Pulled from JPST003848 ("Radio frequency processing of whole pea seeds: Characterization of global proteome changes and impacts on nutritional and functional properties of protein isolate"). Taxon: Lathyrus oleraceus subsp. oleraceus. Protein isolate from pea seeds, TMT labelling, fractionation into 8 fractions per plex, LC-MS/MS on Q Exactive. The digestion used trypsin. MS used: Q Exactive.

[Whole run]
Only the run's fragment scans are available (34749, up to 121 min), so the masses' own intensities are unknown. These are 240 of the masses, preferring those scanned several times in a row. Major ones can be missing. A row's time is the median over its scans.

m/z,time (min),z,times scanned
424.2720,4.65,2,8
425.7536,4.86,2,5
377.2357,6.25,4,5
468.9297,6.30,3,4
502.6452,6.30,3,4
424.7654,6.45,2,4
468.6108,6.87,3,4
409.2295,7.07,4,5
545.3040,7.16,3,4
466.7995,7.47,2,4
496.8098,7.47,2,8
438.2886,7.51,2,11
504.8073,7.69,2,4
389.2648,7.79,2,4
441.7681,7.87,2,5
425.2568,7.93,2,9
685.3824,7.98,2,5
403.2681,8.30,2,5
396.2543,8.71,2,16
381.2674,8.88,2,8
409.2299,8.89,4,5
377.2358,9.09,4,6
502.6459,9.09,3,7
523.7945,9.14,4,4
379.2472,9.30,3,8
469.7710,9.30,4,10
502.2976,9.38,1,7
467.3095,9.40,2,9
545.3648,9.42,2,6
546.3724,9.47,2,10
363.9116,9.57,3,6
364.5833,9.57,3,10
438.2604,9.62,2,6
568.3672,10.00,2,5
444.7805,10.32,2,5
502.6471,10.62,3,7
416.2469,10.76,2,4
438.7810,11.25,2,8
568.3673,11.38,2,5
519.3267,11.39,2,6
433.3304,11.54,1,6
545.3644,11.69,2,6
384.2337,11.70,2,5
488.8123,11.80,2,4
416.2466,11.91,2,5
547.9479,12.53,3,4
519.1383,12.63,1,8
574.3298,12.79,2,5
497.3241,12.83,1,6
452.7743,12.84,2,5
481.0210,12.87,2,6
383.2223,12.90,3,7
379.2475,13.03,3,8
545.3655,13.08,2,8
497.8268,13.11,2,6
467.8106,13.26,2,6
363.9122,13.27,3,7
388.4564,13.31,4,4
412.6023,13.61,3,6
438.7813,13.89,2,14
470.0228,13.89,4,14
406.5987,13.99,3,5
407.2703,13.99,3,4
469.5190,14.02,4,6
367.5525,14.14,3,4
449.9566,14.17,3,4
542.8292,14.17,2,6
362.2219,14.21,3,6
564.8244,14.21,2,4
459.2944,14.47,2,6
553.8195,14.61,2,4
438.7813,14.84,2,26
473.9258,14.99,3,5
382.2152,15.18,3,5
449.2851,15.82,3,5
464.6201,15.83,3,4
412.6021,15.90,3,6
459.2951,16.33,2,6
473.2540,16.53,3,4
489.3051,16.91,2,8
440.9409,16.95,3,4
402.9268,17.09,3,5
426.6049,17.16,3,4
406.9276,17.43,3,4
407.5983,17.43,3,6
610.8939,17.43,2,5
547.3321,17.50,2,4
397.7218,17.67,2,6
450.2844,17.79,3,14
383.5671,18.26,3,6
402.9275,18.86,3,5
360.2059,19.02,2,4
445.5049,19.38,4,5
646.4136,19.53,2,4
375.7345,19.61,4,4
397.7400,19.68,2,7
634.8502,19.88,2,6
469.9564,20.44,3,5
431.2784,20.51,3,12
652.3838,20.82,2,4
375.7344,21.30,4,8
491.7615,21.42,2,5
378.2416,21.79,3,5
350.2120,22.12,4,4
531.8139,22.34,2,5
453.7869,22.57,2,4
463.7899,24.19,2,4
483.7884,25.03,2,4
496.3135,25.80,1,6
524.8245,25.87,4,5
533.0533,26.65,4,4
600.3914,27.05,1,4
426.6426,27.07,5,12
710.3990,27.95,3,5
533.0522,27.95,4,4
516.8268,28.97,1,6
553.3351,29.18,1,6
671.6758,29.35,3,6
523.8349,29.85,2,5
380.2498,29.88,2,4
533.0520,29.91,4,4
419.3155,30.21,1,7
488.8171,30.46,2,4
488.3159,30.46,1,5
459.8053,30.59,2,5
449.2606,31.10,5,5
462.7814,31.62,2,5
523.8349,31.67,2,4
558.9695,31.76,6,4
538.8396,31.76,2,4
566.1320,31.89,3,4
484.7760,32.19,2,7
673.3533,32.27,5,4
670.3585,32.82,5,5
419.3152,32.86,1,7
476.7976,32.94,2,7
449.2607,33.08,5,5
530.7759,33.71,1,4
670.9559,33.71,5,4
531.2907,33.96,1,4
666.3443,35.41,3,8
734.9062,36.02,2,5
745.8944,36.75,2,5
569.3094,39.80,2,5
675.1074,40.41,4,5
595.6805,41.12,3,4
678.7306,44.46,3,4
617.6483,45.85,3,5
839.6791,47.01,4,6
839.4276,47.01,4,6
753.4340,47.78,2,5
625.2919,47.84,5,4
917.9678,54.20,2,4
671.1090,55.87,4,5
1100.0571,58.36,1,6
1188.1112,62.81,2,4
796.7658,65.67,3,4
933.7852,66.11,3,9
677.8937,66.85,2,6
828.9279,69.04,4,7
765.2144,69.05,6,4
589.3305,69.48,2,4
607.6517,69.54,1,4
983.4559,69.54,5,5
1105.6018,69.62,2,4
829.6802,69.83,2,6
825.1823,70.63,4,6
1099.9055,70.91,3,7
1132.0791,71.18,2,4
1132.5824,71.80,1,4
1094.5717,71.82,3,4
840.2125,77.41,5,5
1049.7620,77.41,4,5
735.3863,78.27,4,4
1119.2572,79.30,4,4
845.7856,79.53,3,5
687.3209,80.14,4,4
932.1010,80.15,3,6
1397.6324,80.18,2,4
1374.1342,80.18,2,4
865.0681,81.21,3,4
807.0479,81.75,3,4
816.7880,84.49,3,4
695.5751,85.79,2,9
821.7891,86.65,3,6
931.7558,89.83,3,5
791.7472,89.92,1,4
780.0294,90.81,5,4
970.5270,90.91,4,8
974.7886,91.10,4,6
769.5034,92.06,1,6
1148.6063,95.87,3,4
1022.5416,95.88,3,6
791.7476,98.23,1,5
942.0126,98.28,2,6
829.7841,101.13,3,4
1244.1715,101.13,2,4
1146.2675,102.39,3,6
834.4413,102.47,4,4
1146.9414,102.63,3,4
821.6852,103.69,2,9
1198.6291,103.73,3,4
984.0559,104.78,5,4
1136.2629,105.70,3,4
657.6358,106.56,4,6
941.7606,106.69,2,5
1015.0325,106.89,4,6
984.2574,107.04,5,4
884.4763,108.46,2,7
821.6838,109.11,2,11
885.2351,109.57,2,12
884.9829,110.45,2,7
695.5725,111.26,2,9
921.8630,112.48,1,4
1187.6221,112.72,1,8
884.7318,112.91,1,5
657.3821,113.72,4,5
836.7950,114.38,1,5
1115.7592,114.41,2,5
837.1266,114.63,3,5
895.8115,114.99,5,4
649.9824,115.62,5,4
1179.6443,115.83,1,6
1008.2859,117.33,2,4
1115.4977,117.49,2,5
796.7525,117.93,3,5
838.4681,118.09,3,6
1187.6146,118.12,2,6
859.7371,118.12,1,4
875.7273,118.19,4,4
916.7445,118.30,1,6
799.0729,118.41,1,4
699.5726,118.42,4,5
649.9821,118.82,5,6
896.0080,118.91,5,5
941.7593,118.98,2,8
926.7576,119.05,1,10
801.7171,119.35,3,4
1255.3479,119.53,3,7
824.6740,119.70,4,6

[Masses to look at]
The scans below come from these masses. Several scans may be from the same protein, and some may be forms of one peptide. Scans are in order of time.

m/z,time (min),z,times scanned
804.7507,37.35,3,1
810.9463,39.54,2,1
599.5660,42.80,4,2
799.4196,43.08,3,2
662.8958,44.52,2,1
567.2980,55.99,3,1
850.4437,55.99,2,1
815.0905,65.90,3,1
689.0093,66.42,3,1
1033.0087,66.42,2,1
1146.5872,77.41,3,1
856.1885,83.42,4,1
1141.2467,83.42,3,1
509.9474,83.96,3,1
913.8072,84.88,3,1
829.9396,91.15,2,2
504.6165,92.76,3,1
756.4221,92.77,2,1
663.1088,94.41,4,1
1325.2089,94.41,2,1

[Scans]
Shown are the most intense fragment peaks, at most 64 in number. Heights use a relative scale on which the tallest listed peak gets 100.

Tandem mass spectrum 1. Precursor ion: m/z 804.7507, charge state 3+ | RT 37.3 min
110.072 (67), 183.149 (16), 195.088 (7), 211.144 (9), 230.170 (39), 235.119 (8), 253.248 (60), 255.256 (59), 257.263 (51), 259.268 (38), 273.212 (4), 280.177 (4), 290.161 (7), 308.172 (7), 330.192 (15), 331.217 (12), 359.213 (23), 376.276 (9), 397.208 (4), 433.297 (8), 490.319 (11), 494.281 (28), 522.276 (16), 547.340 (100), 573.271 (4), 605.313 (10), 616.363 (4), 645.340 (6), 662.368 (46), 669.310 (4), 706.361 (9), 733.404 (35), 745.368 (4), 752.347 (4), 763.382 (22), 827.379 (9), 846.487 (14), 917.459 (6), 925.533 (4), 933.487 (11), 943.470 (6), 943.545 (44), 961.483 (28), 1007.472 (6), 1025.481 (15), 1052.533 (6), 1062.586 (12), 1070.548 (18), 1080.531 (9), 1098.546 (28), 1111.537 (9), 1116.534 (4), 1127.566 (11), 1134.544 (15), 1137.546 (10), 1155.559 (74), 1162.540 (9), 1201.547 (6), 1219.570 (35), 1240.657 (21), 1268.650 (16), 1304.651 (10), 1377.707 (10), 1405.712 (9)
Putative peptide: [+229.1629]-EYM[+15.9949]TGPTHGIHPLAN[+0.9840]GGGK[+229.1629], 99%
Source protein: Oil body-associated protein 1A (KIW84_052913, A0A9D4WRN6)
Assigned peaks:
m/z 376.276: y1
m/z 433.297: y2
m/z 490.319: y3
m/z 547.340: y4
m/z 662.368: y5
m/z 733.404: y6
m/z 846.487: y7
m/z 943.545: y8
m/z 359.213: b1
m/z 522.276: b2
m/z 669.310: b3
m/z 827.379: b5
m/z 1025.481: b7
m/z 1162.540: b8
m/z 1219.570: b9
m/z 645.340: y5-NH3
m/z 605.313: b3-CH4SO
m/z 706.361: b4-CH4SO
m/z 752.347: b4-H2O
m/z 763.382: b5-CH4SO
m/z 961.483: b7-CH4SO
m/z 1007.472: b7-H2O
m/z 1098.546: b8-CH4SO
m/z 1155.559: b9-CH4SO
m/z 1201.547: b9-H2O
m/z 1268.650: b10-CH4SO
m/z 1405.712: b11-CH4SO
m/z 331.217: a1
m/z 494.281: a2
m/z 1134.544: a8
m/z 183.149: int PL-CO
m/z 195.088: int HG
m/z 211.144: int PL
m/z 235.119: int HP
m/z 308.172: int HGI
m/z 397.208: int PLAN[+0.9840]
m/z 110.072: Imm-H
m/z 230.170: whole tag

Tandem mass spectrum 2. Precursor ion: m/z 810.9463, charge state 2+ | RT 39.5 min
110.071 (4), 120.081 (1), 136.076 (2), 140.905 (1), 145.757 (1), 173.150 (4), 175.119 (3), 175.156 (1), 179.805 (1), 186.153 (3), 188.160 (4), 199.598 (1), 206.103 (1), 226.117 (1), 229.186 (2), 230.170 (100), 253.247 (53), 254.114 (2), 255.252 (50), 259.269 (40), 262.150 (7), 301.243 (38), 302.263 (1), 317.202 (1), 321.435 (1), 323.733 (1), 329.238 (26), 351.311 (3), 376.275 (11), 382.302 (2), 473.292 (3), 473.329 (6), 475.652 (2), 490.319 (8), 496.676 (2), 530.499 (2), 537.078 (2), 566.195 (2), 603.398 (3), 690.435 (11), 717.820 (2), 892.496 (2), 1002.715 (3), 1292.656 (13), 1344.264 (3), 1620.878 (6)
Putative peptide: [+229.1629]-VPSSESDSLNK[+229.1629], 99%
Source protein: Phytocyanin domain-containing protein (KIW84_060719, A0A9D4W0E6)
Assigned peaks:
m/z 376.275: y1
m/z 490.319: y2
m/z 603.398: y3
m/z 690.435: y4
m/z 892.496: y6
m/z 1292.656: y10
m/z 329.238: b1
m/z 473.292: y2-NH3
m/z 301.243: a1
m/z 1620.878: parent
m/z 230.170: whole tag

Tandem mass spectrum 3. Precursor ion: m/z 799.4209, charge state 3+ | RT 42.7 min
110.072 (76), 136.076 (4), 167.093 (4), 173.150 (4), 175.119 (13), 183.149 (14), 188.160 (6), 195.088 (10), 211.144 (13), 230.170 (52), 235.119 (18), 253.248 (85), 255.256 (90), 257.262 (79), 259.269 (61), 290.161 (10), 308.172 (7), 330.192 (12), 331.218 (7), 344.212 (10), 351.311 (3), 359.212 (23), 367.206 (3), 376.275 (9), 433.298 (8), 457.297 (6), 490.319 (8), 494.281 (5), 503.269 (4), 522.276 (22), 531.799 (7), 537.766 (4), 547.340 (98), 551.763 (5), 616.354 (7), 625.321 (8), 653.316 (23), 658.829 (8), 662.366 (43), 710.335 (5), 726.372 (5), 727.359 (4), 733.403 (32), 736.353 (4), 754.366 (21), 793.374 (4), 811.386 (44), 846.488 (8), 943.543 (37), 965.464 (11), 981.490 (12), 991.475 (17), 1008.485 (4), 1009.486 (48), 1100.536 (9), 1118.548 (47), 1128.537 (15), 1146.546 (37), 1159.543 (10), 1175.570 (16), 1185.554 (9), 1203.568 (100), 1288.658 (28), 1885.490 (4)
Against scan 1, the neutral mass is about 15.99 Da lighter. Recurring here: scan 1's y1, y2, y3, y4, y5, y6, y7 and y8. Shifted by that mass: scan 1's b3 to 653.316, b5 to 811.386, b7 to 1009.486, b8 to 1146.546, b9 to 1203.568.
Putative peptide: [+229.1629]-EYMTGPTHGIHPLAN[+0.9840]GGGK[+229.1629], 99%
Source protein: Oil body-associated protein 1A (KIW84_052913, A0A9D4WRN6)
Assigned peaks:
m/z 376.275: y1
m/z 433.298: y2
m/z 490.319: y3
m/z 547.340: y4
m/z 662.366: y5
m/z 733.403: y6
m/z 367.206: y6++
m/z 846.488: y7
m/z 943.543: y8
m/z 359.212: b1
m/z 522.276: b2
m/z 653.316: b3
m/z 754.366: b4
m/z 811.386: b5
m/z 1009.486: b7
m/z 1146.546: b8
m/z 1203.568: b9
m/z 658.829: b10++
m/z 727.359: b11++
m/z 736.353: b4-H2O
m/z 793.374: b5-H2O
m/z 991.475: b7-H2O
m/z 1128.537: b8-H2O
m/z 1185.554: b9-H2O
m/z 331.218: a1
m/z 494.281: a2
m/z 625.321: a3
m/z 726.372: a4
m/z 981.490: a7
m/z 1118.548: a8
m/z 1175.570: a9
m/z 167.093: int HG-CO
m/z 183.149: int PL-CO
m/z 195.088: int HG
m/z 211.144: int PL
m/z 235.119: int HP
m/z 308.172: int HGI
m/z 110.072: Imm-H
m/z 136.076: Imm-Y
m/z 230.170: whole tag

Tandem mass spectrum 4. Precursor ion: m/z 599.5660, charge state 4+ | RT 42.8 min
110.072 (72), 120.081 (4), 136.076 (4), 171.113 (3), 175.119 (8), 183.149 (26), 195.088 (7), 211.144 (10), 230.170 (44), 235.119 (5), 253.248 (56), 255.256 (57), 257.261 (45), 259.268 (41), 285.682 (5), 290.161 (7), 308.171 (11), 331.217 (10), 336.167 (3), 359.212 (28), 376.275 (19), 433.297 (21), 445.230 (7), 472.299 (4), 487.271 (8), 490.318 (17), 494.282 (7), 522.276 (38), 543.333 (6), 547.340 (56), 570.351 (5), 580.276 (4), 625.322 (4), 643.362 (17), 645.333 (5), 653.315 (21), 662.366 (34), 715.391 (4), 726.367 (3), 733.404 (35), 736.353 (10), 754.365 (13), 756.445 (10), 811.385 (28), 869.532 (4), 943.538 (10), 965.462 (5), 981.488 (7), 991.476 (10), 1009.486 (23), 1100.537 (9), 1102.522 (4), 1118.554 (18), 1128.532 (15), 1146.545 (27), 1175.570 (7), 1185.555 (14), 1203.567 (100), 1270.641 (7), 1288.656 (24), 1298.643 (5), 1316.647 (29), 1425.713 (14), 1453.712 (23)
Relative to scan 3, the neutral mass is about 1.01 Da lighter. The peaks in common include that scan's b5, b7, b8, b9, y1, y2, y3 and y4.
Putative peptide: [+229.1629]-EYMTGPTHGIHPLANGGGK[+229.1629], 90%
Source protein: Oil body-associated protein 1A (KIW84_052913, A0A9D4WRN6)
Assigned peaks:
m/z 376.275: y1
m/z 433.297: y2
m/z 490.318: y3
m/z 547.340: y4
m/z 359.212: b1
m/z 522.276: b2
m/z 653.315: b3
m/z 754.365: b4
m/z 811.385: b5
m/z 1009.486: b7
m/z 1146.545: b8
m/z 1203.567: b9
m/z 1316.647: b10
m/z 1453.712: b11
m/z 715.391: y6-NH3
m/z 736.353: b4-H2O
m/z 991.476: b7-H2O
m/z 1128.532: b8-H2O
m/z 1185.555: b9-H2O
m/z 1298.643: b10-H2O
m/z 331.217: a1
m/z 494.282: a2
m/z 625.322: a3
m/z 726.367: a4
m/z 981.488: a7
m/z 1118.554: a8
m/z 1175.570: a9
m/z 1288.656: a10
m/z 1425.713: a11
m/z 171.113: int GI
m/z 183.149: int PL-CO
m/z 195.088: int HG
m/z 211.144: int PL
m/z 235.119: int HP
m/z 308.171: int HGI
m/z 336.167: int PTH
m/z 445.230: int HGIH
m/z 110.072: Imm-H
m/z 136.076: Imm-Y
m/z 230.170: whole tag

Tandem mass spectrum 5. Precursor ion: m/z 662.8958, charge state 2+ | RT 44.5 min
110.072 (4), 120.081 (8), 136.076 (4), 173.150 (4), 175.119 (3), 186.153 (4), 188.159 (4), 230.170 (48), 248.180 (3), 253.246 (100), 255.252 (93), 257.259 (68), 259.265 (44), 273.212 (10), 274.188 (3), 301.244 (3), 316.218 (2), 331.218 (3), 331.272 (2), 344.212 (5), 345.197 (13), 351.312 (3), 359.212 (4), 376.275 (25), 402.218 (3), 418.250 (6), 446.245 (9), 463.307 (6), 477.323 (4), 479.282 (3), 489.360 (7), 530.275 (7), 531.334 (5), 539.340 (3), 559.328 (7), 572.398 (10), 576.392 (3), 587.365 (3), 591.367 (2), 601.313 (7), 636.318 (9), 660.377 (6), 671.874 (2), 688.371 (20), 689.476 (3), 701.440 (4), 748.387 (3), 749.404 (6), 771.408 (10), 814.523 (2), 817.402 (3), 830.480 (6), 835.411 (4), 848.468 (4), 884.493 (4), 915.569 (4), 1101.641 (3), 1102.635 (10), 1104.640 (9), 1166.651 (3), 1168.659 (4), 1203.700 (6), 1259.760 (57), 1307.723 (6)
Putative peptide: [+229.1629]-NYELVTK[+229.1629], 90%
Source protein: Aldehyde dehydrogenase domain-containing protein (KIW84_041706, A0A9D5ASE6)
Assigned peaks:
m/z 376.275: y1
m/z 477.323: y2
m/z 576.392: y3
m/z 689.476: y4
m/z 344.212: b1
m/z 636.318: b3
m/z 749.404: b4
m/z 848.468: b5
m/z 316.218: a1
m/z 479.282: a2
m/z 136.076: Imm-Y
m/z 230.170: whole tag

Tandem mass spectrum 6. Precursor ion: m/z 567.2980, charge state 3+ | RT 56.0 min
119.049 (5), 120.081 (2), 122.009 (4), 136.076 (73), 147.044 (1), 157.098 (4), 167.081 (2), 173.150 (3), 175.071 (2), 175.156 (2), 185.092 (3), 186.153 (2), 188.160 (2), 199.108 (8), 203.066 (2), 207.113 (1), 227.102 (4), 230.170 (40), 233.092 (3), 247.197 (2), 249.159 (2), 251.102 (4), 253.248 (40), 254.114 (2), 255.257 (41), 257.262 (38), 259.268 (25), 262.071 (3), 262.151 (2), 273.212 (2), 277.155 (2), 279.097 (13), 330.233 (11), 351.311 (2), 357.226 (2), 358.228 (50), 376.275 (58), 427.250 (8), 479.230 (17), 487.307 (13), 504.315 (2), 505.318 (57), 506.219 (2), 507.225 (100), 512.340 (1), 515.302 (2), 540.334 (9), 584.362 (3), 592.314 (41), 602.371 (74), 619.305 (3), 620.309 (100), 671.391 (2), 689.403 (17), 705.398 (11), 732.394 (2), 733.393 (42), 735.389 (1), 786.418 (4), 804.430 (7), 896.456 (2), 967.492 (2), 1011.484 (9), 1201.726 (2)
Putative peptide: [+229.1629]-QC[+45.9877]LIYDSPEK[+229.1629], 90%
Source protein: Oil body-associated protein 1A (KIW84_052913, A0A9D4WRN6)
Assigned peaks:
m/z 376.275: y1
m/z 505.318: y2
m/z 602.371: y3
m/z 689.403: y4
m/z 804.430: y5
m/z 967.492: y6
m/z 358.228: b1
m/z 507.225: b2
m/z 620.309: b3
m/z 733.393: b4
m/z 896.456: b5
m/z 1011.484: b6
m/z 487.307: y2-H2O
m/z 584.362: y3-H2O
m/z 671.391: y4-H2O
m/z 786.418: y5-H2O
m/z 330.233: a1
m/z 479.230: a2
m/z 592.314: a3
m/z 705.398: a4
m/z 157.098: int SP-CO
m/z 167.081: int SP-H2O
m/z 175.071: int DS-CO
m/z 185.092: int SP
m/z 199.108: int PE-CO
m/z 203.066: int DS
m/z 227.102: int PE
m/z 249.159: int IY-CO
m/z 251.102: int YD-CO
m/z 277.155: int IY
m/z 279.097: int YD
m/z 136.076: Imm-Y
m/z 230.170: whole tag

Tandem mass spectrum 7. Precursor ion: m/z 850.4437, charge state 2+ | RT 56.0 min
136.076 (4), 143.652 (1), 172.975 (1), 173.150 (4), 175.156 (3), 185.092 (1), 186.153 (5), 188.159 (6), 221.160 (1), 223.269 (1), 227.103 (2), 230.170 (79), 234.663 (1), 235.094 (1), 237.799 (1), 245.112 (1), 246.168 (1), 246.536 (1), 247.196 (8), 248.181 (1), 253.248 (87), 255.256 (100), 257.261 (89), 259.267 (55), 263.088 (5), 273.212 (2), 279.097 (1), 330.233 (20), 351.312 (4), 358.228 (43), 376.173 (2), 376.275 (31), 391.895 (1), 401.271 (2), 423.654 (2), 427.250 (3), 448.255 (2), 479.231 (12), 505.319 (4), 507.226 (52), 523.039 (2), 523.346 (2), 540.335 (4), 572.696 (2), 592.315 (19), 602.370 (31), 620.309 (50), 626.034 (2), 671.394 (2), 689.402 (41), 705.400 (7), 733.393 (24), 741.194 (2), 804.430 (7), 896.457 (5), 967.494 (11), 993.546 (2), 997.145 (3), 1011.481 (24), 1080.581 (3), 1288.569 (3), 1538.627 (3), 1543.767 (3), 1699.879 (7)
The same neutral mass as scan 6, in a different charge state and at about the same time. The peaks in common include that scan's b5, b6, y1, y2, y3, y4, y5 and y6.
Putative peptide: [+229.1629]-QC[+45.9877]LIYDSPEK[+229.1629], 90%
Source protein: Oil body-associated protein 1A (KIW84_052913, A0A9D4WRN6)
Assigned peaks:
m/z 376.275: y1
m/z 505.319: y2
m/z 602.370: y3
m/z 689.402: y4
m/z 804.430: y5
m/z 967.494: y6
m/z 1080.581: y7
m/z 358.228: b1
m/z 507.226: b2
m/z 620.309: b3
m/z 733.393: b4
m/z 896.457: b5
m/z 1011.481: b6
m/z 671.394: y4-H2O
m/z 330.233: a1
m/z 479.231: a2
m/z 592.315: a3
m/z 705.400: a4
m/z 1699.879: parent
m/z 185.092: int SP
m/z 227.103: int PE
m/z 235.094: int C[+45.9877]L-CO
m/z 263.088: int C[+45.9877]L
m/z 279.097: int YD
m/z 376.173: int C[+45.9877]LI
m/z 136.076: Imm-Y
m/z 230.170: whole tag

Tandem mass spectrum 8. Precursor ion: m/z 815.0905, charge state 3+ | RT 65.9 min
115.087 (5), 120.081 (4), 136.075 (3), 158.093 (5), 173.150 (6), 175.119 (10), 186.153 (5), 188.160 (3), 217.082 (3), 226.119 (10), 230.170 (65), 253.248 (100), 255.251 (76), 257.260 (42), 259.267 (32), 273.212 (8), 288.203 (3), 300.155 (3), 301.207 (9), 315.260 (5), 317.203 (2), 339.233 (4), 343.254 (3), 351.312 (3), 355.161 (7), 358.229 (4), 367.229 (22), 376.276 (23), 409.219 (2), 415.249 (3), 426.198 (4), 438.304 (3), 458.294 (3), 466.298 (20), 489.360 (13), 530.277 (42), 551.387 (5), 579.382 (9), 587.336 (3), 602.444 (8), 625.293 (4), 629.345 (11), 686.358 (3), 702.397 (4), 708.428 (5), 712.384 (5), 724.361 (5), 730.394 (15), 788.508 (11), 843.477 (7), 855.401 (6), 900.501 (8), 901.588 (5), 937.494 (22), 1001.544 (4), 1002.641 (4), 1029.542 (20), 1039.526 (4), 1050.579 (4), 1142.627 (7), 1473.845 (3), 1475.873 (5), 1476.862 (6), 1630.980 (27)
Putative peptide: [+229.1629]-HVIENDLPQEALMVSEFSR, 99%
Source protein: Gfo/Idh/MocA-like oxidoreductase N-terminal domain-containing protein (KIW84_012615, A0A9D5GWY1)
Assigned peaks:
m/z 175.119: y1
m/z 409.219: y3
m/z 625.293: y5
m/z 724.361: y6
m/z 855.401: y7
m/z 1039.526: y9
m/z 367.229: b1
m/z 466.298: b2
m/z 579.382: b3
m/z 708.428: b4
m/z 937.494: b6
m/z 1050.579: b7
m/z 158.093: y1-NH3
m/z 629.345: b9-H2O++
m/z 339.233: a1
m/z 438.304: a2
m/z 551.387: a3
m/z 120.081: Imm-F
m/z 230.170: whole tag
Probably co-isolated: [+229.1629]-AGGDVTLGELLK[+229.1629] (2+), giving b2 358.229, y1 376.276, b3 415.249, y2 489.360, b4 530.277, y3 602.444, b6 730.394, y5 788.508, b7 843.477, b8 900.501, y6 901.588, y7 1002.641, b9 1029.542, b10 1142.627

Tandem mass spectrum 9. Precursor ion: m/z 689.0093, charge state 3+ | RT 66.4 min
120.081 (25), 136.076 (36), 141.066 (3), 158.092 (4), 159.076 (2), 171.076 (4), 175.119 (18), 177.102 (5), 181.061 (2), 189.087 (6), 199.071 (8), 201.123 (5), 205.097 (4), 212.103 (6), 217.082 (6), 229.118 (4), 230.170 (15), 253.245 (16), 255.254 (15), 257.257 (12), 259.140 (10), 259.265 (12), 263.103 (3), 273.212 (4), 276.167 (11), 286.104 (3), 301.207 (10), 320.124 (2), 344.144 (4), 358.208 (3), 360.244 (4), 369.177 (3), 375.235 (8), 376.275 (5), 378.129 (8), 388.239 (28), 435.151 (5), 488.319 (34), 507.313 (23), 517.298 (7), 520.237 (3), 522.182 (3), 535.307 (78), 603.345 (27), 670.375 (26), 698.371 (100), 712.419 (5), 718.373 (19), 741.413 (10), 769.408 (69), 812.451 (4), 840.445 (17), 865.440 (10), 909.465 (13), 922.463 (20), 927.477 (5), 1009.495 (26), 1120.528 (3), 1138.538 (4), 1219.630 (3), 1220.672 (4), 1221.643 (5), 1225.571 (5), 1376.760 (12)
Putative peptide: [+229.1629]-ASFYAASESGFDDLVTR, 99%
Source protein: Gfo/Idh/MocA-like oxidoreductase N-terminal domain-containing protein (KIW84_012615, A0A9D5GWY1)
Assigned peaks:
m/z 175.119: y1
m/z 276.167: y2
m/z 375.235: y3
m/z 488.319: y4
m/z 603.345: y5
m/z 718.373: y6
m/z 865.440: y7
m/z 922.463: y8
m/z 1009.495: y9
m/z 1138.538: y10
m/z 1225.571: y11
m/z 301.207: b1
m/z 388.239: b2
m/z 535.307: b3
m/z 698.371: b4
m/z 769.408: b5
m/z 840.445: b6
m/z 927.477: b7
m/z 158.092: y1-NH3
m/z 259.140: y2-NH3
m/z 358.208: y3-NH3
m/z 1120.528: y10-H2O
m/z 517.298: b3-H2O
m/z 909.465: b7-H2O
m/z 273.212: a1
m/z 360.244: a2
m/z 507.313: a3
m/z 670.375: a4
m/z 741.413: a5
m/z 812.451: a6
m/z 141.066: int AS-H2O
m/z 159.076: int AS
m/z 177.102: int GF-CO
m/z 189.087: int SE-CO
m/z 199.071: int SE-H2O
m/z 201.123: int VT
m/z 205.097: int GF
m/z 217.082: int SE
m/z 229.118: int DL
m/z 263.103: int FD
m/z 320.124: int GFD
m/z 344.144: int DDL
m/z 378.129: int FDD
m/z 435.151: int GFDD
m/z 120.081: Imm-F
m/z 136.076: Imm-Y
m/z 230.170: whole tag

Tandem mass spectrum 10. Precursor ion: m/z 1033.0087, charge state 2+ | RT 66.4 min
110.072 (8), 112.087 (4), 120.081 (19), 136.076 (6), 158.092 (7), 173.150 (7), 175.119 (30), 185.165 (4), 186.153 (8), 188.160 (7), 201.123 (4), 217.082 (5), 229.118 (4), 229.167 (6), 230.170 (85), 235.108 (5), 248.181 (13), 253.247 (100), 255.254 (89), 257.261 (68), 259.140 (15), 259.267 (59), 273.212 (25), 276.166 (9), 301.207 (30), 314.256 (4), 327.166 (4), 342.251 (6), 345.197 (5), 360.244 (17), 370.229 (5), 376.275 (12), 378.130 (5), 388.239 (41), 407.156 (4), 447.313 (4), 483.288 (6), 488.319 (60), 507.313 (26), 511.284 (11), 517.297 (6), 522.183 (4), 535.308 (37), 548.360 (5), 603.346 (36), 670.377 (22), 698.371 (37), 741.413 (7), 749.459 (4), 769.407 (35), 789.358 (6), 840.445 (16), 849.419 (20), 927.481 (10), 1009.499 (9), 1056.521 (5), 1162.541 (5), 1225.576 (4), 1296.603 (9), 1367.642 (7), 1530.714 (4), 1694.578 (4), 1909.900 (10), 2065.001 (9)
The same neutral mass as scan 9, in a different charge state and at about the same time. Recurring here: scan 9's b6, b7, y1, y2, y4, y5, y9 and y11.
Putative peptide: [+229.1629]-ASFYAASESGFDDLVTR, 99%
Source protein: Gfo/Idh/MocA-like oxidoreductase N-terminal domain-containing protein (KIW84_012615, A0A9D5GWY1)
Assigned peaks:
m/z 175.119: y1
m/z 276.166: y2
m/z 488.319: y4
m/z 603.346: y5
m/z 1009.499: y9
m/z 1225.576: y11
m/z 1296.603: y12
m/z 1367.642: y13
m/z 1530.714: y14
m/z 301.207: b1
m/z 388.239: b2
m/z 535.308: b3
m/z 698.371: b4
m/z 769.407: b5
m/z 840.445: b6
m/z 927.481: b7
m/z 1056.521: b8
m/z 158.092: y1-NH3
m/z 259.140: y2-NH3
m/z 370.229: b2-H2O
m/z 517.297: b3-H2O
m/z 273.212: a1
m/z 360.244: a2
m/z 507.313: a3
m/z 670.377: a4
m/z 741.413: a5
m/z 2065.001: parent
m/z 201.123: int VT
m/z 217.082: int SE
m/z 229.118: int DL
m/z 235.108: int SF
m/z 378.130: int FDD
m/z 407.156: int SGFD
m/z 112.087: Imm-R-NH3
m/z 120.081: Imm-F
m/z 136.076: Imm-Y
m/z 230.170: whole tag

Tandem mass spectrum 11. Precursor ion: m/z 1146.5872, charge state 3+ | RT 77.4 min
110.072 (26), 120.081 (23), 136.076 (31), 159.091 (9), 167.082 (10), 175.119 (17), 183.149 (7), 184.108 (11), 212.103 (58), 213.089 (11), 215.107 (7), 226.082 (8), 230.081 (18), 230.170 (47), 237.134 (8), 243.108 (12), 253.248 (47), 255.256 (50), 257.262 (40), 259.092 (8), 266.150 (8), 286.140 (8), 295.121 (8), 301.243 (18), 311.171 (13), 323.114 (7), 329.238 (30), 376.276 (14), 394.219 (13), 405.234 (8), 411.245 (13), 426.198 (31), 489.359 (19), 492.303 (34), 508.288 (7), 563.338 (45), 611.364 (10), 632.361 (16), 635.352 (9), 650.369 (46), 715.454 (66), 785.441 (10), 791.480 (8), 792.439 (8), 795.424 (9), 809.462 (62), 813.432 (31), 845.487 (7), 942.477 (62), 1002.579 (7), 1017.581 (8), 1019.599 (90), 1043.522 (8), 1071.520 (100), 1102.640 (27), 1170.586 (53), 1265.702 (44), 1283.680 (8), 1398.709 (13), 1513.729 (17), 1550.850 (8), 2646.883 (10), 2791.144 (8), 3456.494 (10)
Putative peptide: [+229.1629]-VYASYEEVLDDPNVDAVYM[+15.9949]PLPTSLHVR, 90%
Source protein: Gfo/Idh/MocA-like oxidoreductase N-terminal domain-containing protein (KIW84_012615, A0A9D5GWY1)
Assigned peaks:
m/z 175.119: y1
m/z 411.245: y3
m/z 611.364: y5
m/z 809.462: y7
m/z 405.234: y7++
m/z 1019.599: y9
m/z 329.238: b1
m/z 492.303: b2
m/z 563.338: b3
m/z 650.369: b4
m/z 813.432: b5
m/z 942.477: b6
m/z 1071.520: b7
m/z 1170.586: b8
m/z 1283.680: b9
m/z 1398.709: b10
m/z 1513.729: b11
m/z 394.219: y3-NH3
m/z 792.439: y7-NH3
m/z 1002.579: y9-NH3
m/z 1102.640: y10-CH4SO
m/z 1265.702: y11-CH4SO
m/z 632.361: b4-H2O
m/z 795.424: b5-H2O
m/z 301.243: a1
m/z 785.441: a5
m/z 1043.522: a7
m/z 184.108: int PN-CO
m/z 212.103: int PN
m/z 213.089: int DP
m/z 237.134: int HV
m/z 259.092: int EE
m/z 286.140: int VDA
m/z 311.171: int PNV
m/z 426.198: int DPNV
m/z 635.352: int PTSLHV
m/z 110.072: Imm-H
m/z 136.076: Imm-Y
m/z 230.170: whole tag

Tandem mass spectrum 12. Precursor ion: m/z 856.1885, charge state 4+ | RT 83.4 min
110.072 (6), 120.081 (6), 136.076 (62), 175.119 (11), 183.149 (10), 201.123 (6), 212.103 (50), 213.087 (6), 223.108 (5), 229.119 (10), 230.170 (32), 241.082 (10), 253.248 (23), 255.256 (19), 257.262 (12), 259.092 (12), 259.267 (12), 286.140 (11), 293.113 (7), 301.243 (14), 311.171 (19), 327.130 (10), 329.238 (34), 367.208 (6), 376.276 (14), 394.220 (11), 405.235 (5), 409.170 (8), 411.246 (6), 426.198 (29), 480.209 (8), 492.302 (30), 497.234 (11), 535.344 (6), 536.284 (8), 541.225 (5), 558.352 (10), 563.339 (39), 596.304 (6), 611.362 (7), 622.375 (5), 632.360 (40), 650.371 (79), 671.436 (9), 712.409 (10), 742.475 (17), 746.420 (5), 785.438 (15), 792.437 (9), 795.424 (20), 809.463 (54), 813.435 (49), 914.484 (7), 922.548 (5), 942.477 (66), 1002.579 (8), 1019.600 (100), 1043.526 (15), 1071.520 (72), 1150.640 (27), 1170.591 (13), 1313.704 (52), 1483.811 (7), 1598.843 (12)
Compared with scan 11, the neutral mass is about 16.01 Da lighter. The peaks in common include scan 11's b7, b8, y1, y3, y5, y7, y7++ and y9.
Putative peptide: [+229.1629]-VYASYEEVLDDPNVDAVYMPLPTSLHVR, 99%
Source protein: Gfo/Idh/MocA-like oxidoreductase N-terminal domain-containing protein (KIW84_012615, A0A9D5GWY1)
Assigned peaks:
m/z 175.119: y1
m/z 411.246: y3
m/z 611.362: y5
m/z 712.409: y6
m/z 809.463: y7
m/z 405.235: y7++
m/z 922.548: y8
m/z 1019.600: y9
m/z 1150.640: y10
m/z 1313.704: y11
m/z 1483.811: y13
m/z 1598.843: y14
m/z 329.238: b1
m/z 492.302: b2
m/z 563.339: b3
m/z 650.371: b4
m/z 813.435: b5
m/z 942.477: b6
m/z 1071.520: b7
m/z 1170.591: b8
m/z 394.220: y3-NH3
m/z 792.437: y7-NH3
m/z 1002.579: y9-NH3
m/z 632.360: b4-H2O
m/z 795.424: b5-H2O
m/z 301.243: a1
m/z 535.344: a3
m/z 622.375: a4
m/z 785.438: a5
m/z 914.484: a6
m/z 1043.526: a7
m/z 201.123: int SL
m/z 212.103: int PN
m/z 213.087: int DP
m/z 229.119: int EV
m/z 241.082: int EE-H2O
m/z 259.092: int EE
m/z 286.140: int VDA
m/z 293.113: int YE
m/z 311.171: int PNV
m/z 327.130: int DPN
m/z 426.198: int DPNV
m/z 497.234: int PNVDA
m/z 536.284: int PTSLH
m/z 596.304: int PNVDAV
m/z 110.072: Imm-H
m/z 136.076: Imm-Y
m/z 230.170: whole tag

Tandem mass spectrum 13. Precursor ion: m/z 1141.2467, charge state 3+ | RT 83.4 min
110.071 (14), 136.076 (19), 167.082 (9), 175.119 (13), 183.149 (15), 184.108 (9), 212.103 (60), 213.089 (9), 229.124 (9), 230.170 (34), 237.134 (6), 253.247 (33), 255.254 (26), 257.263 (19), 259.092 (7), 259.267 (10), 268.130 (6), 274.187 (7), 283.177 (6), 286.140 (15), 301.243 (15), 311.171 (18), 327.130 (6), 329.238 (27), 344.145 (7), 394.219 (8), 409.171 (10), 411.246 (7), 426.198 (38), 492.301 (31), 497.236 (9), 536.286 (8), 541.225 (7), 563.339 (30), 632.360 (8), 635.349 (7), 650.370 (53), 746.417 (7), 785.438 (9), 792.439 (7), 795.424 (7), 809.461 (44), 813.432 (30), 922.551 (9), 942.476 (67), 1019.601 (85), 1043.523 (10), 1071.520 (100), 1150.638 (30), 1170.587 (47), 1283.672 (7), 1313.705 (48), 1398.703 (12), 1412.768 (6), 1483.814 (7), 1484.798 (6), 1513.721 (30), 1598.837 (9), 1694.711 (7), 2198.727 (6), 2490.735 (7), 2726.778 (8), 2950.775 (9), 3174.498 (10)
The same neutral mass as scan 12, in a different charge state and at about the same time. Recurring here: scan 12's y3, y7, y8, y9, y10, y11, y13 and y14.
Putative peptide: [+229.1629]-VYASYEEVLDDPNVDAVYMPLPTSLHVR, 99%
Source protein: Gfo/Idh/MocA-like oxidoreductase N-terminal domain-containing protein (KIW84_012615, A0A9D5GWY1)
Assigned peaks:
m/z 175.119: y1
m/z 274.187: y2
m/z 411.246: y3
m/z 809.461: y7
m/z 922.551: y8
m/z 1019.601: y9
m/z 1150.638: y10
m/z 1313.705: y11
m/z 1412.768: y12
m/z 1483.814: y13
m/z 1598.837: y14
m/z 329.238: b1
m/z 492.301: b2
m/z 563.339: b3
m/z 650.370: b4
m/z 813.432: b5
m/z 942.476: b6
m/z 1071.520: b7
m/z 1170.587: b8
m/z 1283.672: b9
m/z 1398.703: b10
m/z 1513.721: b11
m/z 394.219: y3-NH3
m/z 792.439: y7-NH3
m/z 632.360: b4-H2O
m/z 795.424: b5-H2O
m/z 301.243: a1
m/z 785.438: a5
m/z 1043.523: a7
m/z 184.108: int PN-CO
m/z 212.103: int PN
m/z 213.089: int DP
m/z 237.134: int HV
m/z 259.092: int EE
m/z 286.140: int VDA
m/z 311.171: int PNV
m/z 327.130: int DPN
m/z 344.145: int LDD
m/z 426.198: int DPNV
m/z 497.236: int PNVDA
m/z 536.286: int PTSLH
m/z 635.349: int PTSLHV
m/z 110.071: Imm-H
m/z 136.076: Imm-Y
m/z 230.170: whole tag

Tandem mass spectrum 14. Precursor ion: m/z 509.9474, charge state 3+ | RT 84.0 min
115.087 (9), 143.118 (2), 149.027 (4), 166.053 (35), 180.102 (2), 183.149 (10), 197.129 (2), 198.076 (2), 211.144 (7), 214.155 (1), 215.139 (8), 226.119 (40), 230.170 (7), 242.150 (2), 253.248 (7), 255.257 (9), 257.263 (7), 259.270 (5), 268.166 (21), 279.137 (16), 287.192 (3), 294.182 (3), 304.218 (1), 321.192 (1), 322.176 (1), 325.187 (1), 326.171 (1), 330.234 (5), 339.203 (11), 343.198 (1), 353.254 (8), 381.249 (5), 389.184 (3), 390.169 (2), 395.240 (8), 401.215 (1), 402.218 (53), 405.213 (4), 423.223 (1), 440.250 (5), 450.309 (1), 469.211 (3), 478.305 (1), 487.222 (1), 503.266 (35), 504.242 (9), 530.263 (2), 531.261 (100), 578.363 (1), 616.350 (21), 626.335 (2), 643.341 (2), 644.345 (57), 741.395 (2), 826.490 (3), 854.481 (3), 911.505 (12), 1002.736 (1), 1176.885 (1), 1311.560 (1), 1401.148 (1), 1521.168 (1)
Putative peptide: [+229.1629]-GDELPLGIPQLM[+15.9949], 99%
Source protein: Oil body-associated protein 1A (KIW84_052913, A0A9D4WRN6)
Assigned peaks:
m/z 166.053: y1
m/z 279.137: y2
m/z 287.192: b1
m/z 402.218: b2
m/z 531.261: b3
m/z 644.345: b4
m/z 741.395: b5
m/z 854.481: b6
m/z 911.505: b7
m/z 215.139: y2-CH4SO
m/z 343.198: y3-CH4SO
m/z 389.184: y3-H2O
m/z 390.169: y3-NH3
m/z 440.250: y4-CH4SO
m/z 487.222: y4-NH3
m/z 626.335: b4-H2O
m/z 503.266: a3
m/z 616.350: a4
m/z 826.490: a6
m/z 183.149: int LP-CO
m/z 211.144: int LP
m/z 214.155: int QL-CO
m/z 226.119: int PQ
m/z 242.150: int QL
m/z 268.166: int PLG
m/z 339.203: int IPQ
m/z 381.249: int LPLG
m/z 478.305: int PLGIP
m/z 230.170: whole tag

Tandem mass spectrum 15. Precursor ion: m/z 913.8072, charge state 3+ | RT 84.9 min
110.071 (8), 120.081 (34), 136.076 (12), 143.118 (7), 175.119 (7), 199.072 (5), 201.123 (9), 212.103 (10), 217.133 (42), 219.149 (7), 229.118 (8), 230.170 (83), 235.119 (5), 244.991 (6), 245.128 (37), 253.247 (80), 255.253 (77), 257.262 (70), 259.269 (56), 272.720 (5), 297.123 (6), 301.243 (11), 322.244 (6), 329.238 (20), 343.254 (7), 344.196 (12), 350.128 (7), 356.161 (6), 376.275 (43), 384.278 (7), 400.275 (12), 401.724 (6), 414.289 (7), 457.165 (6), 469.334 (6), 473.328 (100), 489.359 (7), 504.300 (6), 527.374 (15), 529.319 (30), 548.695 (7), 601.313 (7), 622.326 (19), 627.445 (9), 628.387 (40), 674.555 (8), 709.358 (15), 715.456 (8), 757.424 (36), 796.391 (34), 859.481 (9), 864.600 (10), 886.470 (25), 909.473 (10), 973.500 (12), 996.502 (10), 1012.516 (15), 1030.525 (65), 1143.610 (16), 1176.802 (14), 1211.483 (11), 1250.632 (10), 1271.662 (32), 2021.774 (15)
Putative peptide: [+229.1629]-VAEVEESGIQPFVESLSSC[+45.9877]PK[+229.1629], 90%
Source protein: Aldehyde dehydrogenase domain-containing protein (KIW84_041706, A0A9D5ASE6)
Assigned peaks:
m/z 376.275: y1
m/z 473.328: y2
m/z 622.326: y3
m/z 709.358: y4
m/z 796.391: y5
m/z 909.473: y6
m/z 996.502: y7
m/z 329.238: b1
m/z 400.275: b2
m/z 529.319: b3
m/z 628.387: b4
m/z 757.424: b5
m/z 886.470: b6
m/z 973.500: b7
m/z 1030.525: b8
m/z 1143.610: b9
m/z 1271.662: b10
m/z 1012.516: b8-H2O
m/z 301.243: a1
m/z 201.123: int SL
m/z 217.133: int PF-CO
m/z 229.118: int EV
m/z 245.128: int PF
m/z 344.196: int PFV
m/z 120.081: Imm-F
m/z 230.170: whole tag

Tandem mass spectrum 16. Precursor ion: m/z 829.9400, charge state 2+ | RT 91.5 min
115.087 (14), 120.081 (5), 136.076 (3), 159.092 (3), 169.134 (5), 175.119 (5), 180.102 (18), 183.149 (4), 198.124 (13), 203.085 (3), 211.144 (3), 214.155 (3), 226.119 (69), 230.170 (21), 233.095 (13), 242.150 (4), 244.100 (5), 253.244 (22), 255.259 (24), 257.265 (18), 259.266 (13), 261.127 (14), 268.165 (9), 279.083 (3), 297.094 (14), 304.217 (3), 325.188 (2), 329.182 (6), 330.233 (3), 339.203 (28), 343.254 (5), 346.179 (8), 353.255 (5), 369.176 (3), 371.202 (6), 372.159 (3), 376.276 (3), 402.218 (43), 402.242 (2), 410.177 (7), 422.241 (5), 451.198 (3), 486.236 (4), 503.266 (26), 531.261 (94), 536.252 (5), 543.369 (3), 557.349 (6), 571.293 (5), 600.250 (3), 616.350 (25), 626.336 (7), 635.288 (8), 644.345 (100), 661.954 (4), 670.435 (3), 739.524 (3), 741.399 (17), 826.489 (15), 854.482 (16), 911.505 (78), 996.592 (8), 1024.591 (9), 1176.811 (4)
Relative to scan 14, this peptide measures about 131.05 Da heavier. Recurring here: that scan's b2, b3, b4, b5, b6 and b7. Shifted by that mass: scan 14's y1 to 297.094 (y2 here), y2 to 410.177 (y3 here).
Putative peptide: [+229.1629]-GDELPLGIPQLM[+15.9949]M, 95%
Source protein: Oil body-associated protein 1A (KIW84_052913, A0A9D4WRN6)
Assigned peaks:
m/z 297.094: y2
m/z 410.177: y3
m/z 635.288: y5
m/z 402.218: b2
m/z 531.261: b3
m/z 644.345: b4
m/z 741.399: b5
m/z 854.482: b6
m/z 911.505: b7
m/z 1024.591: b8
m/z 233.095: y2-CH4SO
m/z 279.083: y2-H2O
m/z 346.179: y3-CH4SO
m/z 571.293: y5-CH4SO
m/z 626.336: b4-H2O
m/z 503.266: a3
m/z 616.350: a4
m/z 826.489: a6
m/z 996.592: a8
m/z 183.149: int LP-CO
m/z 198.124: int PQ-CO
m/z 211.144: int LP
m/z 214.155: int QL-CO
m/z 226.119: int PQ
m/z 242.150: int QL
m/z 261.127: int LM[+15.9949]
m/z 268.165: int PLG
m/z 339.203: int IPQ
m/z 486.236: int PQLM[+15.9949]
m/z 230.170: whole tag

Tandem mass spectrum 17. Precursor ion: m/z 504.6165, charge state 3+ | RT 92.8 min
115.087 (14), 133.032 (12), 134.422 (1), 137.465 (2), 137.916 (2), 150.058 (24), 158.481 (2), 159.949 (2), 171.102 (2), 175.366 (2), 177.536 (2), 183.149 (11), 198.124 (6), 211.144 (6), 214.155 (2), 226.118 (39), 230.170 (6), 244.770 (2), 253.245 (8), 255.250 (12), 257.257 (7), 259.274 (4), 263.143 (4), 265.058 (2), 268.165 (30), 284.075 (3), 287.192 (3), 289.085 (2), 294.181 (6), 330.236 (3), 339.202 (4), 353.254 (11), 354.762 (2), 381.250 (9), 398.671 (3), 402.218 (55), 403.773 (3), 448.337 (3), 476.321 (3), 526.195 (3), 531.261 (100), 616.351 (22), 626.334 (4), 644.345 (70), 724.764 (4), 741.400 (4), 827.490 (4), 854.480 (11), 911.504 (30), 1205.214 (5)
Against scan 14, the neutral mass is about 15.99 Da lighter. Recurring here: scan 14's b1, b2, b3, b4, b5, b6 and b7. Shifted by that mass: that scan's y1 to 150.058, y2 to 263.143.
Putative peptide: [+229.1629]-GDELPLGIPQLM, 99%
Source protein: Oil body-associated protein 1A (KIW84_052913, A0A9D4WRN6)
Assigned peaks:
m/z 150.058: y1
m/z 263.143: y2
m/z 287.192: b1
m/z 402.218: b2
m/z 531.261: b3
m/z 644.345: b4
m/z 741.400: b5
m/z 854.480: b6
m/z 911.504: b7
m/z 626.334: b4-H2O
m/z 616.351: a4
m/z 183.149: int LP-CO
m/z 198.124: int PQ-CO
m/z 211.144: int LP
m/z 226.118: int PQ
m/z 268.165: int PLG
m/z 339.202: int IPQ
m/z 381.250: int LPLG
m/z 230.170: whole tag

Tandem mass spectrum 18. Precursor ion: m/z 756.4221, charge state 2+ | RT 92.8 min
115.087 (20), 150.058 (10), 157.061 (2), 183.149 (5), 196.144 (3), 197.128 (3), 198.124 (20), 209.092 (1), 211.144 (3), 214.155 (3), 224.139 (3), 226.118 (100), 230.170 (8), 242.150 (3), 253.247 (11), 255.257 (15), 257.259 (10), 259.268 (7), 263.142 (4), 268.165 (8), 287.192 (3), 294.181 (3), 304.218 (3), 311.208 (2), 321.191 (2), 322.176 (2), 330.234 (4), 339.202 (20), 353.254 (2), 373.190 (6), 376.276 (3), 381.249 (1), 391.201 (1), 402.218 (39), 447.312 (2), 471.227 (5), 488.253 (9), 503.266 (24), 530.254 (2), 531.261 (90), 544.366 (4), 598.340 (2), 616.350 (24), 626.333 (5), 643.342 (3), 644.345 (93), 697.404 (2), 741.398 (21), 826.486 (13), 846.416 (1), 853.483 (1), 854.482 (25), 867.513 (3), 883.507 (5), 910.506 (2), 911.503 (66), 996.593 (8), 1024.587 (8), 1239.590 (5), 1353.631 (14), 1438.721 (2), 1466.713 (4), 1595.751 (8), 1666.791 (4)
Same neutral mass as scan 17, in a different charge state and at about the same time. Shared peaks include scan 17's b2, b3, b4, b5, b6, b7, y1 and y2.
Putative peptide: [+229.1629]-GDELPLGIPQLM, 99%
Source protein: Oil body-associated protein 1A (KIW84_052913, A0A9D4WRN6)
Assigned peaks:
m/z 150.058: y1
m/z 263.142: y2
m/z 391.201: y3
m/z 488.253: y4
m/z 287.192: b1
m/z 402.218: b2
m/z 531.261: b3
m/z 644.345: b4
m/z 741.398: b5
m/z 854.482: b6
m/z 911.503: b7
m/z 1024.587: b8
m/z 373.190: y3-H2O
m/z 471.227: y4-NH3
m/z 626.333: b4-H2O
m/z 503.266: a3
m/z 616.350: a4
m/z 826.486: a6
m/z 883.507: a7
m/z 996.593: a8
m/z 183.149: int LP-CO
m/z 198.124: int PQ-CO
m/z 211.144: int LP
m/z 214.155: int QL-CO
m/z 226.118: int PQ
m/z 242.150: int QL
m/z 268.165: int PLG
m/z 339.202: int IPQ
m/z 381.249: int LPLG
m/z 230.170: whole tag

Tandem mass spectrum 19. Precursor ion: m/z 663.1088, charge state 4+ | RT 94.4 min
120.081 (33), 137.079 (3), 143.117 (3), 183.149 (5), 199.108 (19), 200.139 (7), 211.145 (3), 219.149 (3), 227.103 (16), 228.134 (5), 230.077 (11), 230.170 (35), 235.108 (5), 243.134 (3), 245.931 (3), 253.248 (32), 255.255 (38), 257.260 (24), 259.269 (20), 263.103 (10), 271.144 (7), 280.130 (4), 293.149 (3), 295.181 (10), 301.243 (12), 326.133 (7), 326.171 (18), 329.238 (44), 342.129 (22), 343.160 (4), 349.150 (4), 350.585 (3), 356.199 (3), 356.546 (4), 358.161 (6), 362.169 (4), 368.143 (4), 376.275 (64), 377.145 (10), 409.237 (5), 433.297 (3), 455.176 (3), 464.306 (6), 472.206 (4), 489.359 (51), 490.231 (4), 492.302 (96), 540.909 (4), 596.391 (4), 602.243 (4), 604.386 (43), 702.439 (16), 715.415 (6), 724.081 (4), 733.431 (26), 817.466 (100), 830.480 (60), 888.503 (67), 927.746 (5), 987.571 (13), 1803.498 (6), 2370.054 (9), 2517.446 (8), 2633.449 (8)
Putative peptide: [+229.1629]-VYPLDAVFDNLEDVPEDIK[+229.1629], 99%
Source protein: DNA ligase ATP-dependent N-terminal domain-containing protein (KIW84_054541, A0A9D5AEN1)
Assigned peaks:
m/z 376.275: y1
m/z 489.359: y2
m/z 604.386: y3
m/z 733.431: y4
m/z 830.480: y5
m/z 329.238: b1
m/z 492.302: b2
m/z 702.439: b4
m/z 817.466: b5
m/z 888.503: b6
m/z 987.571: b7
m/z 715.415: y4-H2O
m/z 301.243: a1
m/z 464.306: a2
m/z 183.149: int PL-CO
m/z 199.108: int PE-CO
m/z 200.139: int NL-CO
m/z 211.145: int PL
m/z 227.103: int PE
m/z 228.134: int NL
m/z 230.077: int DN
m/z 235.108: int FD-CO
m/z 243.134: int LE
m/z 263.103: int FD
m/z 326.171: int PLD
m/z 342.129: int PED
m/z 343.160: int DNL
m/z 358.161: int LED
m/z 362.169: int VFD
m/z 377.145: int FDN
m/z 472.206: int DNLE
m/z 490.231: int FDNL
m/z 120.081: Imm-F
m/z 230.170: whole tag

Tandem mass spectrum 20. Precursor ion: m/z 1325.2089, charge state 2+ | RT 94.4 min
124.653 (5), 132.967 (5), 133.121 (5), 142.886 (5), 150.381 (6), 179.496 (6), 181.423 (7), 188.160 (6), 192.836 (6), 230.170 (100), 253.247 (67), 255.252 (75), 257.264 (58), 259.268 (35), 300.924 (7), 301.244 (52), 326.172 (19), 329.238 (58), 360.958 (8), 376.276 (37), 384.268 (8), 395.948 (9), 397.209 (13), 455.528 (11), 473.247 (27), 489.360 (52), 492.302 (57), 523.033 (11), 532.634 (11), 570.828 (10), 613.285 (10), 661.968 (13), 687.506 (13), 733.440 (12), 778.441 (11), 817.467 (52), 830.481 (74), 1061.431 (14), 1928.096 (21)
Same neutral mass as scan 19, at another charge and at about the same time. The peaks in common include scan 19's b1, b2, b5, y1, y2 and y5.
Putative peptide: [+229.1629]-VYPLDAVFDNLEDVPEDIK[+229.1629], 90%
Source protein: DNA ligase ATP-dependent N-terminal domain-containing protein (KIW84_054541, A0A9D5AEN1)
Assigned peaks:
m/z 376.276: y1
m/z 489.360: y2
m/z 830.481: y5
m/z 329.238: b1
m/z 492.302: b2
m/z 817.467: b5
m/z 301.244: a1
m/z 326.172: int PLD
m/z 397.209: int PLDA
m/z 230.170: whole tag

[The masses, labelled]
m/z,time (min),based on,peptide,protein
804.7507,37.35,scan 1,[+229.1629]-EYM[+15.9949]TGPTHGIHPLAN[+0.9840]GGGK[+229.1629],Oil body-associated protein 1A (A0A9D4WRN6)
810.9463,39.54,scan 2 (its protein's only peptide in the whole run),[+229.1629]-VPSSESDSLNK[+229.1629],Phytocyanin domain-containing protein (A0A9D4W0E6) (rests on one peptide)
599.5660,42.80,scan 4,[+229.1629]-EYMTGPTHGIHPLANGGGK[+229.1629],Oil body-associated protein 1A (A0A9D4WRN6)
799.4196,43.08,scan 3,[+229.1629]-EYMTGPTHGIHPLAN[+0.9840]GGGK[+229.1629],Oil body-associated protein 1A (A0A9D4WRN6)
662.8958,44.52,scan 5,[+229.1629]-NYELVTK[+229.1629],Aldehyde dehydrogenase domain-containing protein (A0A9D5ASE6)
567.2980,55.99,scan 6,[+229.1629]-QC[+45.9877]LIYDSPEK[+229.1629],Oil body-associated protein 1A (A0A9D4WRN6)
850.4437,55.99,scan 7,[+229.1629]-QC[+45.9877]LIYDSPEK[+229.1629],Oil body-associated protein 1A (A0A9D4WRN6)
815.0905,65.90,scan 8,[+229.1629]-HVIENDLPQEALMVSEFSR,Gfo/Idh/MocA-like oxidoreductase N-terminal domain-containing protein (A0A9D5GWY1)
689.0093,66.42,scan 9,[+229.1629]-ASFYAASESGFDDLVTR,Gfo/Idh/MocA-like oxidoreductase N-terminal domain-containing protein (A0A9D5GWY1)
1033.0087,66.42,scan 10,[+229.1629]-ASFYAASESGFDDLVTR,Gfo/Idh/MocA-like oxidoreductase N-terminal domain-containing protein (A0A9D5GWY1)
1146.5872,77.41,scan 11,[+229.1629]-VYASYEEVLDDPNVDAVYM[+15.9949]PLPTSLHVR,Gfo/Idh/MocA-like oxidoreductase N-terminal domain-containing protein (A0A9D5GWY1)
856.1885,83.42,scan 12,[+229.1629]-VYASYEEVLDDPNVDAVYMPLPTSLHVR,Gfo/Idh/MocA-like oxidoreductase N-terminal domain-containing protein (A0A9D5GWY1)
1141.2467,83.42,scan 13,[+229.1629]-VYASYEEVLDDPNVDAVYMPLPTSLHVR,Gfo/Idh/MocA-like oxidoreductase N-terminal domain-containing protein (A0A9D5GWY1)
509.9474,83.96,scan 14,[+229.1629]-GDELPLGIPQLM[+15.9949],Oil body-associated protein 1A (A0A9D4WRN6)
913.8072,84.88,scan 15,[+229.1629]-VAEVEESGIQPFVESLSSC[+45.9877]PK[+229.1629],Aldehyde dehydrogenase domain-containing protein (A0A9D5ASE6)
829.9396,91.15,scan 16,[+229.1629]-GDELPLGIPQLM[+15.9949]M,Oil body-associated protein 1A (A0A9D4WRN6)
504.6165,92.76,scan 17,[+229.1629]-GDELPLGIPQLM,Oil body-associated protein 1A (A0A9D4WRN6)
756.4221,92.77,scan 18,[+229.1629]-GDELPLGIPQLM,Oil body-associated protein 1A (A0A9D4WRN6)
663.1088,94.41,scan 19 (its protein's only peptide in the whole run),[+229.1629]-VYPLDAVFDNLEDVPEDIK[+229.1629],DNA ligase ATP-dependent N-terminal domain-containing protein (A0A9D5AEN1) (rests on one peptide)
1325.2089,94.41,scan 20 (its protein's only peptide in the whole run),[+229.1629]-VYPLDAVFDNLEDVPEDIK[+229.1629],DNA ligase ATP-dependent N-terminal domain-containing protein (A0A9D5AEN1) (rests on one peptide)

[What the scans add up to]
- Scans 1, 3, 4, 6, 7, 14, 16, 17 and 18: 4 peptides of Oil body-associated protein 1A (KIW84_052913, A0A9D4WRN6). These scans cover residues 71-80, 152-164 and 196-214 of its 239 residues.
- Scans 5 and 15: 2 peptides of Aldehyde dehydrogenase domain-containing protein (KIW84_041706, A0A9D5ASE6). These scans cover residues 81-101 and 433-439 of its 555 residues.
- Scans 8, 9, 10, 11, 12 and 13: 3 peptides of Gfo/Idh/MocA-like oxidoreductase N-terminal domain-containing protein (KIW84_012615, A0A9D5GWY1). These scans cover residues 59-86, 274-290 and 298-316 of its 361 residues.